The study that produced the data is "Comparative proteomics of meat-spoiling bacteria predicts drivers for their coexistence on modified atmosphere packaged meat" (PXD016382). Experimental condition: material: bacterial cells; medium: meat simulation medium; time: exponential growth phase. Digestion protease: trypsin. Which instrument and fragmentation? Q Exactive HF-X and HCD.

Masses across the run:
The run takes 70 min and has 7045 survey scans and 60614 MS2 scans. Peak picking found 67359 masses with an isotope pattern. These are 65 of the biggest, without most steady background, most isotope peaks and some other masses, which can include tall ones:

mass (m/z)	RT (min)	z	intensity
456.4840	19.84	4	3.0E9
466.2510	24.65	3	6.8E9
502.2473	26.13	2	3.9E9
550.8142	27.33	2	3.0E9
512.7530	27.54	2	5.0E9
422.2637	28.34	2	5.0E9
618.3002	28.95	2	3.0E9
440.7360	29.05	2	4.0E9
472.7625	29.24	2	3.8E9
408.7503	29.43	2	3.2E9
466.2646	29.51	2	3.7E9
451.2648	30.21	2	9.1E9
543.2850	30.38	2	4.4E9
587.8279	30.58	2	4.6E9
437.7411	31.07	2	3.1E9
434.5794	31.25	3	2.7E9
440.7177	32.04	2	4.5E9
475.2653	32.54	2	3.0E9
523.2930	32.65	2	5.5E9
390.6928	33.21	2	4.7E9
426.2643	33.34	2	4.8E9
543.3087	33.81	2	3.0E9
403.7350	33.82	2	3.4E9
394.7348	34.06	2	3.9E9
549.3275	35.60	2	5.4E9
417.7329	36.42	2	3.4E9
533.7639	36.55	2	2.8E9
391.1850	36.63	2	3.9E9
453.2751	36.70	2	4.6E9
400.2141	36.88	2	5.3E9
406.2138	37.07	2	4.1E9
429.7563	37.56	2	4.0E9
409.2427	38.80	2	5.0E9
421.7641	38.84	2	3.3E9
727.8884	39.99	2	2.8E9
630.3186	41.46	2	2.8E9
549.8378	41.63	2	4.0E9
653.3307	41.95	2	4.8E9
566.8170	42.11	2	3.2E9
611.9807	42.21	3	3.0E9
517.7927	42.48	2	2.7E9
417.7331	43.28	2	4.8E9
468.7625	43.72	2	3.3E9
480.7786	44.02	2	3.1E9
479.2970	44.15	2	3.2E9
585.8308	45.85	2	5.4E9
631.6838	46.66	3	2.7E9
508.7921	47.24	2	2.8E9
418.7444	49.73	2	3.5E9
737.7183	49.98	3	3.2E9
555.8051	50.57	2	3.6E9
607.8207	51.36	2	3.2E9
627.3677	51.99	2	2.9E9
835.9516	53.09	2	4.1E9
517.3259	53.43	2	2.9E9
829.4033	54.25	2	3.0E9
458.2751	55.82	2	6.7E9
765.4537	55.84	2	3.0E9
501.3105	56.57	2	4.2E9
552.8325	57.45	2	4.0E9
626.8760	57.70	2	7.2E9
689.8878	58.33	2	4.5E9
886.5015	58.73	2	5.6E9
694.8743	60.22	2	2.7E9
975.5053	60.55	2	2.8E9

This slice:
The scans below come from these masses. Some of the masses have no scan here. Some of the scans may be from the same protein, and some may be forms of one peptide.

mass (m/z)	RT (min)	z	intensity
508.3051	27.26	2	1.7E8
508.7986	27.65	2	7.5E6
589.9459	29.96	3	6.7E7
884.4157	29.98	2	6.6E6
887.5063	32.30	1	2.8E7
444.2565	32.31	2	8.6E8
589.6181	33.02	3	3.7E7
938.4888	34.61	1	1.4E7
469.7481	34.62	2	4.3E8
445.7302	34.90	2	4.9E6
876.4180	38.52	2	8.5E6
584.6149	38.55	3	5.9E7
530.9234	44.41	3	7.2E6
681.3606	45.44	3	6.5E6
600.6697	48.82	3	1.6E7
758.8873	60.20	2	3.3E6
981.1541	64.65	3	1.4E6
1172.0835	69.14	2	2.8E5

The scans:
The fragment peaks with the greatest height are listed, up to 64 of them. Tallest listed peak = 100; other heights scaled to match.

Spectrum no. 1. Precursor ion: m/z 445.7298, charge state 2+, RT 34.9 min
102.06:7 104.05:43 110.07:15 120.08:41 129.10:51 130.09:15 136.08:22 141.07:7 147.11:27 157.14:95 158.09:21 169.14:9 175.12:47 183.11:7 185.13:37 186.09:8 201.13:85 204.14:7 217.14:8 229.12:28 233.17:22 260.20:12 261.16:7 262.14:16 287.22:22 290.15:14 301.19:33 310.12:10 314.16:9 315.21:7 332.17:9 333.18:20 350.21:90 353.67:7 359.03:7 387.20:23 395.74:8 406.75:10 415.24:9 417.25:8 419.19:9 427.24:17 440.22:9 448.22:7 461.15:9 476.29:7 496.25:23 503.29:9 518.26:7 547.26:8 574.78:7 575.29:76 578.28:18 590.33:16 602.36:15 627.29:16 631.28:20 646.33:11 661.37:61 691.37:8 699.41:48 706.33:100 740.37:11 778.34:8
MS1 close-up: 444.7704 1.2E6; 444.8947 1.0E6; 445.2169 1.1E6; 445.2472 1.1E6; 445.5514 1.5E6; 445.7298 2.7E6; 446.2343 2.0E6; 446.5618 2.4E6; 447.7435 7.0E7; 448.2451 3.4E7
Matched peaks: 175.12 y1+ +R | 290.15 y2+ +D | 419.19 y3+ +E | 518.26 y4+ +V | 575.29 y5+ +G | 706.33 y6+ +M | 353.67 y6++ | 185.13 b2+ +AI | 158.09 y1-NH3+ | 157.14 a2+ | 102.06 imm(E) | 104.05 imm(M)
Candidates: {"AIMGVEDR": 0.99}
From: Large ribosomal subunit assembly factor BipA (typA, A0A9Q3SWS9)

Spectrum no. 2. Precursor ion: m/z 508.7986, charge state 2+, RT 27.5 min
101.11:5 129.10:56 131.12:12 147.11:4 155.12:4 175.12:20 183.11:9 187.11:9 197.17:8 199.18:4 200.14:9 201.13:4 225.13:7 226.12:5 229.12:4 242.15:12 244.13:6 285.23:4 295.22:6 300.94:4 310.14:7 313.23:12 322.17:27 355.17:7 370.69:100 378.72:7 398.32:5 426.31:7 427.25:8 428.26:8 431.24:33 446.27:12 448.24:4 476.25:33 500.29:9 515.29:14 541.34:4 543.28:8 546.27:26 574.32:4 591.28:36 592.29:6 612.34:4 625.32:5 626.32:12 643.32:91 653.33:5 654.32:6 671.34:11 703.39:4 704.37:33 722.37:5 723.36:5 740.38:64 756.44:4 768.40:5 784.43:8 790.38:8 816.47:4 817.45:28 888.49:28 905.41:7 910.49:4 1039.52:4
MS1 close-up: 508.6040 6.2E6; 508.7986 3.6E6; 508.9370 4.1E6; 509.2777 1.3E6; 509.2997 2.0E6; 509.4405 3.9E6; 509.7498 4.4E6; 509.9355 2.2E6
Matched peaks: 175.12 y1+ +R | 476.25 y4+ +TAE | 591.28 y5+ +N[Deamidated] | 704.37 y6+ +L | 817.45 y7+ +I | 888.49 y8+ +A | 200.14 b2+ +KA | 313.23 b3+ +I | 426.31 b4+ +L | 541.34 b5+ +N[Deamidated] | 183.11 b2-NH3+ | 295.22 b3-H2O+ | 101.11 a1+ | 285.23 a3+ | 398.32 a4+ | 500.29 precursor-NH3++
Candidates: {"KAILN[Deamidated]TAER": 0.99}
From: Large ribosomal subunit assembly factor BipA (typA, A0A9Q3SWS9)

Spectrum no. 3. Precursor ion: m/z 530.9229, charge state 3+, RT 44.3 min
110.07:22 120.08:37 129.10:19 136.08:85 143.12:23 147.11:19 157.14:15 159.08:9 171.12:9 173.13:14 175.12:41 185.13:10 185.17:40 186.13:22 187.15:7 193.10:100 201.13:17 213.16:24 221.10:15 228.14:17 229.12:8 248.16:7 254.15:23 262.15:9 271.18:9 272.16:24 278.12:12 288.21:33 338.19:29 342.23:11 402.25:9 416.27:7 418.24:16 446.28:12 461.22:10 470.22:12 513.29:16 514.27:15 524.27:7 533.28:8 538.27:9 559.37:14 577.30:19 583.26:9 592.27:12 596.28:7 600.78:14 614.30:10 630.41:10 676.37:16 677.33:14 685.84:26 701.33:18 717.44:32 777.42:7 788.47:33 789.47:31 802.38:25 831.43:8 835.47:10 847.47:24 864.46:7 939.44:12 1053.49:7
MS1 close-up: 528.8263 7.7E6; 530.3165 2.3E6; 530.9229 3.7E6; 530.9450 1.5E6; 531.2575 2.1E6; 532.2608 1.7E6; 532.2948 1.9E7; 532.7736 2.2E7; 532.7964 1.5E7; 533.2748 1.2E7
Matched peaks: 175.12 y1+ +R | 338.19 y2+ +Y | 701.33 y5+ +YAE | 802.38 y6+ +T | 939.44 y7+ +H | 470.22 y7++ | 600.78 y9++ +FN | 685.84 y11++ +GI | 221.10 b2+ +GY | 278.12 b3+ +G | 538.27 b5+ +IF | 1053.49 b9+ | 461.22 y7-H2O++ | 592.27 y9-NH3++ | 677.33 y11-NH3++ | 193.10 a2+ | 143.12 internal-GI-CO | 171.12 internal-GI | 110.07 imm(H) | 120.08 imm(F) | 136.08 imm(Y)
Candidates: {"GYGIFNHTYAEYR": 0.99}
From: Large ribosomal subunit assembly factor BipA (typA, A0A9Q3SWS9)

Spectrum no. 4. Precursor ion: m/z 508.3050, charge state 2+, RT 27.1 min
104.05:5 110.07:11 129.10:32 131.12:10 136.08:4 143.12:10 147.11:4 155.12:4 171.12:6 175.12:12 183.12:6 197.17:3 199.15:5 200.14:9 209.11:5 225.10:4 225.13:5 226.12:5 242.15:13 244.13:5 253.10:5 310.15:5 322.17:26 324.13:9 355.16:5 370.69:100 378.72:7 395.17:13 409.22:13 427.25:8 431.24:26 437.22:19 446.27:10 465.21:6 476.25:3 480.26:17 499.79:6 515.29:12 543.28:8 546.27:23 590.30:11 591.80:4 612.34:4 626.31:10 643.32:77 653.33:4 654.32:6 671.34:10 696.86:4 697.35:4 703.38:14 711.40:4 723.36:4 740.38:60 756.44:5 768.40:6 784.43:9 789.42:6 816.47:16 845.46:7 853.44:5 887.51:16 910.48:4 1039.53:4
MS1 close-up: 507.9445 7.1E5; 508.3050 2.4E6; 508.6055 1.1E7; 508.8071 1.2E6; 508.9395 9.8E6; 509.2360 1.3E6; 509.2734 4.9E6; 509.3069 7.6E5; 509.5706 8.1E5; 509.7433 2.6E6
Relative to scan 2, this peptide measures about 0.99 Da lighter. The peaks in common include scan 2's b2+, y1+ and y4+. Moved by the same mass: that scan's y5+ to 590.30, y6+ to 703.38, y7+ to 816.47, y8+ to 887.51.
Matched peaks: 175.12 y1+ +R | 476.25 y4+ +TAE | 590.30 y5+ +N | 703.38 y6+ +L | 816.47 y7+ +I | 887.51 y8+ +A | 200.14 b2+ +KA | 183.12 b2-NH3+ | 499.79 precursor-NH3++
Candidates: {"KAILNTAER": 0.90}
From: Large ribosomal subunit assembly factor BipA (typA, A0A9Q3SWS9)

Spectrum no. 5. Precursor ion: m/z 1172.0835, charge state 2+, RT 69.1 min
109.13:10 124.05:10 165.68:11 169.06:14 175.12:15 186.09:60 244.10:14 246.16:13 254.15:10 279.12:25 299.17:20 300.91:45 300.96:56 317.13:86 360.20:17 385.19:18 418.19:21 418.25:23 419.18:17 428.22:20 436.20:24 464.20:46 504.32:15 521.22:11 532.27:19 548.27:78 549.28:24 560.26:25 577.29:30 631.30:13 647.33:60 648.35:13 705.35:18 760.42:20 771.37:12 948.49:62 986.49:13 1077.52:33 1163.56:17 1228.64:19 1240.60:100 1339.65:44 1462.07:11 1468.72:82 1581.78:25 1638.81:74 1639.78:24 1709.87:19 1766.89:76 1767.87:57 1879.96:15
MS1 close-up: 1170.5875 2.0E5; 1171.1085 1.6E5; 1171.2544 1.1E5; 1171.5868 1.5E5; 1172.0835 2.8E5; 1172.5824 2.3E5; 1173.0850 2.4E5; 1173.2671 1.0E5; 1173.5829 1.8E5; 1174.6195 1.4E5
Matched peaks: 175.12 y1+ +R | 246.16 y2+ +A | 360.20 y3+ +N | 548.27 y5+ +GM | 647.33 y6+ +V | 760.42 y7+ +I | 948.49 y9+ +GM | 1077.52 y10+ +E | 1240.60 y11+ +Y | 1339.65 y12+ +V | 1468.72 y13+ +E | 1581.78 y14+ +I | 1638.81 y15+ +G | 1709.87 y16+ +A | 1766.89 y17+ +G | 1879.96 y18+ +I | 186.09 b2+ +GQ | 317.13 b3+ +M | 464.20 b4+ +F | 577.29 b5+ +I | 705.35 b7+ +GA | 169.06 b2-NH3+ | 560.26 b5-NH3+ | 986.49 b10-H2O+ | 436.20 a4+ | 1163.56 precursor-NH3++ | 279.12 internal-MF | 299.17 internal-IGAG
Candidates: {"GQMFIGAGIEVYEGMIVGMNAR": 0.99}
From: Large ribosomal subunit assembly factor BipA (typA, A0A9Q3SWS9)

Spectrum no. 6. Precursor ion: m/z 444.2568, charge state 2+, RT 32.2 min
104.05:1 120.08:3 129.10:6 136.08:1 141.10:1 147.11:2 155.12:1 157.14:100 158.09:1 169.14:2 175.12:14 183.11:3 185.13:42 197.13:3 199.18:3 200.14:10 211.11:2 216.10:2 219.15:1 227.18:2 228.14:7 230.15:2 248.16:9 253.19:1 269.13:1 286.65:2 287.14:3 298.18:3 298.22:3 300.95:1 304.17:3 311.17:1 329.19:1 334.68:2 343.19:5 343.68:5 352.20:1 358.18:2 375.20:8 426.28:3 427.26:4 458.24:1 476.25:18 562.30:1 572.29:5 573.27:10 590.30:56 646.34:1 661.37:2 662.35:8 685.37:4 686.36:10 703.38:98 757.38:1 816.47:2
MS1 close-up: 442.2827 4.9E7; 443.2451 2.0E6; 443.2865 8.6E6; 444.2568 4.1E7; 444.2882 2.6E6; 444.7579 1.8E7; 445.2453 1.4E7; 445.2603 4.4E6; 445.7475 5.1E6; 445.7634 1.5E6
Relative to scan 4, this peptide measures about 128.10 Da lighter. The peaks in common include that scan's y1+, y4+, y5+, y6+ and y7+.
Matched peaks: 175.12 y1+ +R | 304.17 y2+ +E | 375.20 y3+ +A | 476.25 y4+ +T | 590.30 y5+ +N | 703.38 y6+ +L | 352.20 y6++ | 816.47 y7+ +I | 185.13 b2+ +AI | 298.22 b3+ +L | 158.09 y1-NH3+ | 287.14 y2-NH3+ | 358.18 y3-NH3+ | 458.24 y4-H2O+ | 572.29 y5-H2O+ | 573.27 y5-NH3+ | 286.65 y5-H2O++ | 685.37 y6-H2O+ | 686.36 y6-NH3+ | 343.19 y6-H2O++ | 343.68 y6-NH3++ | 157.14 a2+ | 199.18 internal-IL-CO | 200.14 internal-LN-CO | 216.10 internal-NT | 227.18 internal-IL | 228.14 internal-LN | 311.17 internal-LNT-H2O | 329.19 internal-LNT
Candidates: {"AILNTAER": 0.99}
From: Large ribosomal subunit assembly factor BipA (typA, A0A9Q3SWS9)

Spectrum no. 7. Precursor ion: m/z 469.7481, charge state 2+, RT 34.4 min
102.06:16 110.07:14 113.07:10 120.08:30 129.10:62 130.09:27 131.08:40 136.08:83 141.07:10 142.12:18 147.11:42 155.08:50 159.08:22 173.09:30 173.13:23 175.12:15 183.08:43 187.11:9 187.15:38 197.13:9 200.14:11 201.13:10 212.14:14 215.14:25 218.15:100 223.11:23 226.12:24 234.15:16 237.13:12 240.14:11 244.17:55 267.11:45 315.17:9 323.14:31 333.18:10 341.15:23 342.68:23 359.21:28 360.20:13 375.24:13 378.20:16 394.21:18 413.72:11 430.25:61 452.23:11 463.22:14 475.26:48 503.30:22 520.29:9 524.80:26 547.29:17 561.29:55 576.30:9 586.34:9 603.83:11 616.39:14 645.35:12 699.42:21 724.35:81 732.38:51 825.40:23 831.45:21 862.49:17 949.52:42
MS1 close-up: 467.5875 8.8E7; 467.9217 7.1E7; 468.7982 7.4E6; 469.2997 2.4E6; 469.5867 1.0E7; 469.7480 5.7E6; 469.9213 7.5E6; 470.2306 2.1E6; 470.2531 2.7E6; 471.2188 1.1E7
Matched peaks: 175.12 y1+ +R | 359.21 y3+ +PS | 430.25 y4+ +A | 561.29 y5+ +M | 724.35 y6+ +Y | 825.40 y7+ +T | 215.14 b2+ +LT | 197.13 b2-H2O+ | 360.20 b3-H2O+ | 187.15 a2+ | 136.08 imm(Y)
Candidates: {"LTYMAPSR": 0.99}
From: Large ribosomal subunit assembly factor BipA (typA, A0A9Q3SWS9)
Likely interfering peptide: EAGTVSYLRPDAK, charge 3, m/z 469.59; its peaks: 147.11 y1+ | 218.15 y2+ | 333.18 y3+ | 586.34 y5+ | 699.42 y6+ | 862.49 y7+ | 949.52 y8+

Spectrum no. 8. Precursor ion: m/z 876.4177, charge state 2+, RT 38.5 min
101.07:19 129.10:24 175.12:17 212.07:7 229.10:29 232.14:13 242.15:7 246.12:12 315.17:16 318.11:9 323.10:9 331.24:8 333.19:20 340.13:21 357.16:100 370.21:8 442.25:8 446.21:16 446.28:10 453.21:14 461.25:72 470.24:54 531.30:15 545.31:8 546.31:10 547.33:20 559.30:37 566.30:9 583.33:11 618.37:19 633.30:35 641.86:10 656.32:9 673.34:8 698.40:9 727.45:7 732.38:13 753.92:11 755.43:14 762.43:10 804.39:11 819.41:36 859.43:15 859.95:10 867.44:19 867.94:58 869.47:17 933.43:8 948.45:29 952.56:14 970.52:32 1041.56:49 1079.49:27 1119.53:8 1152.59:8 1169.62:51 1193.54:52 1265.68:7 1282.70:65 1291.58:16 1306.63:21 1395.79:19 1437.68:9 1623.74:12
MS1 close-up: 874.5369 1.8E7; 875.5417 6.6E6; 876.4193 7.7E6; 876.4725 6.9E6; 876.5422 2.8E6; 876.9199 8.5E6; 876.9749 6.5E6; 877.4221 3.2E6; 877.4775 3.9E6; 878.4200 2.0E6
Matched peaks: 175.12 y1+ +R | 461.25 y4+ +GQT | 633.30 y6+ +GN[Deamidated] | 732.38 y7+ +V | 819.41 y8+ +S | 948.45 y9+ +E | 1079.49 y10+ +M | 1193.54 y11+ +N | 1306.63 y12+ +I | 1437.68 y13+ +M | 1623.74 y15+ +GE | 315.17 b3+ +KGE | 446.21 b4+ +M | 559.30 b5+ +I | 673.34 b6+ +N | 804.39 b7+ +M | 933.43 b8+ +E | 1119.53 b10+ +SV | 1291.58 b12+ +GN[Deamidated] | 656.32 b6-NH3+ | 531.30 a5+ | 318.11 internal-GEM | 101.07 imm(Q)
Candidates: {"KGEMINMESVGN[Deamidated]GQTR": 0.99}
From: Large ribosomal subunit assembly factor BipA (typA, A0A9Q3SWS9)

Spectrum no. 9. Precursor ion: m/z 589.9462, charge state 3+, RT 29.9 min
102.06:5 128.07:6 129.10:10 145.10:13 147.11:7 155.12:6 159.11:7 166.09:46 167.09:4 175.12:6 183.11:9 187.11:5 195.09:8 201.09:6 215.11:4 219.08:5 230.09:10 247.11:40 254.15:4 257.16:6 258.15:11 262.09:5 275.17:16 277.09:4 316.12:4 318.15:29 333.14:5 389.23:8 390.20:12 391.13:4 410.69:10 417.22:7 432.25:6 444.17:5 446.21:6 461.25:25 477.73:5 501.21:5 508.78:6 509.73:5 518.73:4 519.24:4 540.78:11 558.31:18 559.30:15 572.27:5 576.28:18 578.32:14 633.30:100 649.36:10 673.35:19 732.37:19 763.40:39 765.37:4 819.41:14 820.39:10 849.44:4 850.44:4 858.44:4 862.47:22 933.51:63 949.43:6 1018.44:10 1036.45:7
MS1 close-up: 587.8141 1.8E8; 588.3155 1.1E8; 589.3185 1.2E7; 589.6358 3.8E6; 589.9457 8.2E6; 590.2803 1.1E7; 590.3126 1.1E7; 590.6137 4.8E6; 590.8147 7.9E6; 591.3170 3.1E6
Compared with scan 8, this peptide measures about 16.00 Da heavier. Shared peaks include scan 8's b4+, b5+, b6+, y1+, y4+, y6+, y7+ and y8+. Shifted by that mass: that scan's b8+ to 949.43.
Matched peaks: 175.12 y1+ +R | 461.25 y4+ +GQT | 576.28 y5+ +N[Deamidated] | 633.30 y6+ +G | 732.37 y7+ +V | 819.41 y8+ +S | 446.21 b4+ | 559.30 b5+ +I | 673.35 b6+ +N | 410.69 b7++ +M[Oxidation] | 949.43 b8+ +E | 1036.45 b9+ +S | 518.73 b9++ | 1018.44 b9-H2O+ | 509.73 b9-H2O++ | 391.13 internal-NM[Oxidation]E | 102.06 imm(E)
Candidates: {"KGEMINM[Oxidation]ESVGN[Deamidated]GQTR": 0.99}
From: Large ribosomal subunit assembly factor BipA (typA, A0A9Q3SWS9)

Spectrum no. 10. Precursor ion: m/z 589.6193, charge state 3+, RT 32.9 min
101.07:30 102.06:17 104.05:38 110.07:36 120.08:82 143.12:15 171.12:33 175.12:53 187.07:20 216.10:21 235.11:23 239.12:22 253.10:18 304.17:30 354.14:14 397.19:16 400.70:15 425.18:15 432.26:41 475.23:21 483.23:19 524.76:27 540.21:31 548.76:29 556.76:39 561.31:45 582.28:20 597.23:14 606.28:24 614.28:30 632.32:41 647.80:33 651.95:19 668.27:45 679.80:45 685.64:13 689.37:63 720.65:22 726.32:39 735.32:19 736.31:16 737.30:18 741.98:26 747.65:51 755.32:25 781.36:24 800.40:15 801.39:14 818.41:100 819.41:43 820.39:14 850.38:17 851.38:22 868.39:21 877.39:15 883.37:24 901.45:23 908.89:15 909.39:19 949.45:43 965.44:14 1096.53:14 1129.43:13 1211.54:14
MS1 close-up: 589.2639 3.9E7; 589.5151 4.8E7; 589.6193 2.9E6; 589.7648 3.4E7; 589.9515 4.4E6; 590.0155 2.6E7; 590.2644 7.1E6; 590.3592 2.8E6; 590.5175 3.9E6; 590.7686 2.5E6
Matched peaks: 175.12 y1+ +R | 632.32 y6+ | 818.41 y8+ +SV | 800.40 y8-H2O+ | 801.39 y8-NH3+ | 400.70 y8-H2O++ | 104.05 imm(M)
Candidates: {"KGEMINM[Oxidation]ESVGNGQTR": 0.35, "KGEM[Oxidation]INMESVGNGQTR": 0.20}
From: Large ribosomal subunit assembly factor BipA (typA, A0A9Q3SWS9), if the peptide is right

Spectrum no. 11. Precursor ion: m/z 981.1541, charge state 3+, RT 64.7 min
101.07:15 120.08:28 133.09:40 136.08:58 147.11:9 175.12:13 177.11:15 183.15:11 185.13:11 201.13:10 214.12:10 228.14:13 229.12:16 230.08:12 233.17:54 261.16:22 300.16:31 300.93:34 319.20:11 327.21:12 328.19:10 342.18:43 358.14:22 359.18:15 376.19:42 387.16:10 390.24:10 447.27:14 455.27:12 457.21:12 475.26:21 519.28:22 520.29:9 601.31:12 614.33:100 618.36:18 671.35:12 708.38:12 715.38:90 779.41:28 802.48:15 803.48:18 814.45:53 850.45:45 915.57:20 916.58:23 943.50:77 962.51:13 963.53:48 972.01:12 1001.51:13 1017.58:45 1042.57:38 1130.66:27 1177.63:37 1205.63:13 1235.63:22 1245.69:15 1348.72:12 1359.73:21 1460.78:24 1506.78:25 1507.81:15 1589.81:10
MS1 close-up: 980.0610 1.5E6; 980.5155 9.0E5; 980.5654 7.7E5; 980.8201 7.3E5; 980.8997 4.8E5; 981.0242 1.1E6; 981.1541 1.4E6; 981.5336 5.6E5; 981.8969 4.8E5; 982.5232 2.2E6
Matched peaks: 175.12 y1+ +R | 614.33 y5+ | 715.38 y6+ +T | 814.45 y7+ +V | 943.50 y8+ +E | 1042.57 y9+ +V | 1205.63 y10+ +Y | 359.18 b3+ +LMN | 601.31 b5+ +LE | 1001.51 b9+ | 328.19 internal-VEV | 120.08 imm(F) | 136.08 imm(Y)
Candidates: {"LMNLEASLEFLNDDEYVEVTPENVR as its M+2 isotope": 0.85}
From: Large ribosomal subunit assembly factor BipA (typA, A0A9Q3SWS9)

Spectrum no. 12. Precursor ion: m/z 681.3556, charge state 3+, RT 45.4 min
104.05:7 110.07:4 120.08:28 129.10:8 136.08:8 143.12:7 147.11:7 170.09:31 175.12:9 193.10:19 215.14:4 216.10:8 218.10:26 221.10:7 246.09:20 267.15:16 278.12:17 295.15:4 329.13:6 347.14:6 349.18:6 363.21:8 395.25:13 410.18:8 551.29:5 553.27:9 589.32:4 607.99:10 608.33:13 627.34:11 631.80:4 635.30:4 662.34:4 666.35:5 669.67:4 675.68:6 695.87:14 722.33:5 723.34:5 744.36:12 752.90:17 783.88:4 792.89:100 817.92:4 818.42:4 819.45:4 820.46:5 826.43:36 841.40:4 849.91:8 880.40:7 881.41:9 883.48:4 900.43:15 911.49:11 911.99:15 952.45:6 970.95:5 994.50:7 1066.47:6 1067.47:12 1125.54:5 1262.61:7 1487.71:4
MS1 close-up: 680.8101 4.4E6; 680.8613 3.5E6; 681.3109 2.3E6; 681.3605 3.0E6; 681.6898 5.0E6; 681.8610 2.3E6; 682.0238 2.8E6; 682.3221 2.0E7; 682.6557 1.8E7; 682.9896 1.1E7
Relative to scan 3, this peptide measures about 451.30 Da heavier. The peaks in common include scan 3's b2+, b3+ and y1+. Shifted by that mass, divided by the ion's charge: that scan's y7++ to 695.87 (y11++ here), y9++ to 826.43 (y13++ here), y11++ to 911.49 (y15++ here).
Matched peaks: 175.12 y1+ +R | 395.25 y6++ | 627.34 y10++ | 695.87 y11++ +H | 752.90 y12++ +N | 826.43 y13++ +F | 911.49 y15++ +GI | 607.99 y15+++ | 221.10 b2+ +GY | 278.12 b3+ +G | 817.92 y13-NH3++ | 193.10 a2+ | 675.68 precursor-NH3+++ | 110.07 imm(H) | 120.08 imm(F) | 136.08 imm(Y) | 608.33 y15+++ iso1 | 818.42 y13-NH3++ iso1 | 911.99 y15++ iso1
Candidates: {"GYGIFNHTYAEYRPVVR": 0.99}
From: Large ribosomal subunit assembly factor BipA (typA, A0A9Q3SWS9)
Likely interfering peptide: NMTNPPQHMAEQLGFSDK, charge 3, m/z 682.32; its peaks: 147.11 y1+ | 246.09 b2+ | 347.14 b3+ | 349.18 y3+ | 553.27 y5+ | 666.35 y6+ | 994.50 y9+ | 1125.54 y10+ | 1262.61 y11+ | 1487.71 y13+

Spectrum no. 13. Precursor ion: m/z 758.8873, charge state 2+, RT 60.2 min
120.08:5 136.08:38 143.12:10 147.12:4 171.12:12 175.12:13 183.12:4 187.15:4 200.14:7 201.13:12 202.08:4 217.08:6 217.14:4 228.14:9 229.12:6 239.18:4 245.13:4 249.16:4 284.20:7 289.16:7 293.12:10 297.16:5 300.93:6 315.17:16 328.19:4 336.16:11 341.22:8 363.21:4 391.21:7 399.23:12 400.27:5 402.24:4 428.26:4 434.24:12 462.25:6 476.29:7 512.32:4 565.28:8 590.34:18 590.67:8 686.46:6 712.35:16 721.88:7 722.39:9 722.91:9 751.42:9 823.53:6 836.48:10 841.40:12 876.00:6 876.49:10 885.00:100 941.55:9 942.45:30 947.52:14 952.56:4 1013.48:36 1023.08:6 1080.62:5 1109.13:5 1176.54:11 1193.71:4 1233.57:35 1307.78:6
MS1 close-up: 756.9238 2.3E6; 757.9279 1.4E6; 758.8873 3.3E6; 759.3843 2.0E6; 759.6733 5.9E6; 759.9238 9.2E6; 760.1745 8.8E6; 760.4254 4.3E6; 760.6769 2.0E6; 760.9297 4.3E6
Matched peaks: 175.12 y1+ +R | 434.24 y4+ +SAT | 565.28 y5+ +M | 712.35 y6+ +F | 841.40 y7+ +E | 942.45 y8+ +T | 1013.48 y9+ +A | 1176.54 y10+ +Y | 1233.57 y11+ +G | 171.12 b2+ +GL | 284.20 b3+ +I | 341.22 b4+ +G | 143.12 a2+ | 336.16 internal-YAT | 120.08 imm(F) | 136.08 imm(Y)
Candidates: {"GLIGYATEFMSATR": 0.99}
From: Large ribosomal subunit assembly factor BipA (typA, A0A9Q3SWS9)

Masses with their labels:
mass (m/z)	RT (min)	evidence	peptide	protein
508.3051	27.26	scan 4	KAILNTAER	typA
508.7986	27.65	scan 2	KAILN[Deamidated]TAER	typA
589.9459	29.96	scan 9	KGEMINM[Oxidation]ESVGN[Deamidated]GQTR	typA
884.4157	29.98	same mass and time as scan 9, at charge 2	KGEMINM[Oxidation]ESVGN[Deamidated]GQTR	typA
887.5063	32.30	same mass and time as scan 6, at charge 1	AILNTAER	typA
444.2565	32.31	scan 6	AILNTAER	typA
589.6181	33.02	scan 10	KGEMINM[Oxidation]ESVGNGQTR (only a guess)	typA, if the peptide is right
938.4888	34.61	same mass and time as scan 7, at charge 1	LTYMAPSR	typA
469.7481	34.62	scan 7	LTYMAPSR	typA
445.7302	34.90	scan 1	AIMGVEDR	typA
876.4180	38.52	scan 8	KGEMINMESVGN[Deamidated]GQTR	typA
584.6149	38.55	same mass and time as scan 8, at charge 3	KGEMINMESVGN[Deamidated]GQTR	typA
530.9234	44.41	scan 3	GYGIFNHTYAEYR	typA
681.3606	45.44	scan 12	GYGIFNHTYAEYRPVVR	typA
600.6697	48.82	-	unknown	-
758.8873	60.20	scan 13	GLIGYATEFMSATR	typA
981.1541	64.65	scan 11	LMNLEASLEFLNDDEYVEVTPENVR as its M+2 isotope	typA
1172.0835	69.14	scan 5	GQMFIGAGIEVYEGMIVGMNAR	typA

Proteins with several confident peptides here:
- Scans 1, 2, 3, 4, 5, 6, 7, 8, 9, 11, 12 and 13: 10 peptides of Large ribosomal subunit assembly factor BipA (typA, A0A9Q3SWS9). These scans cover residues 427-481, 504-533, 566-590 and 593-601 of its 613 residues. Scan 10 may belong here too.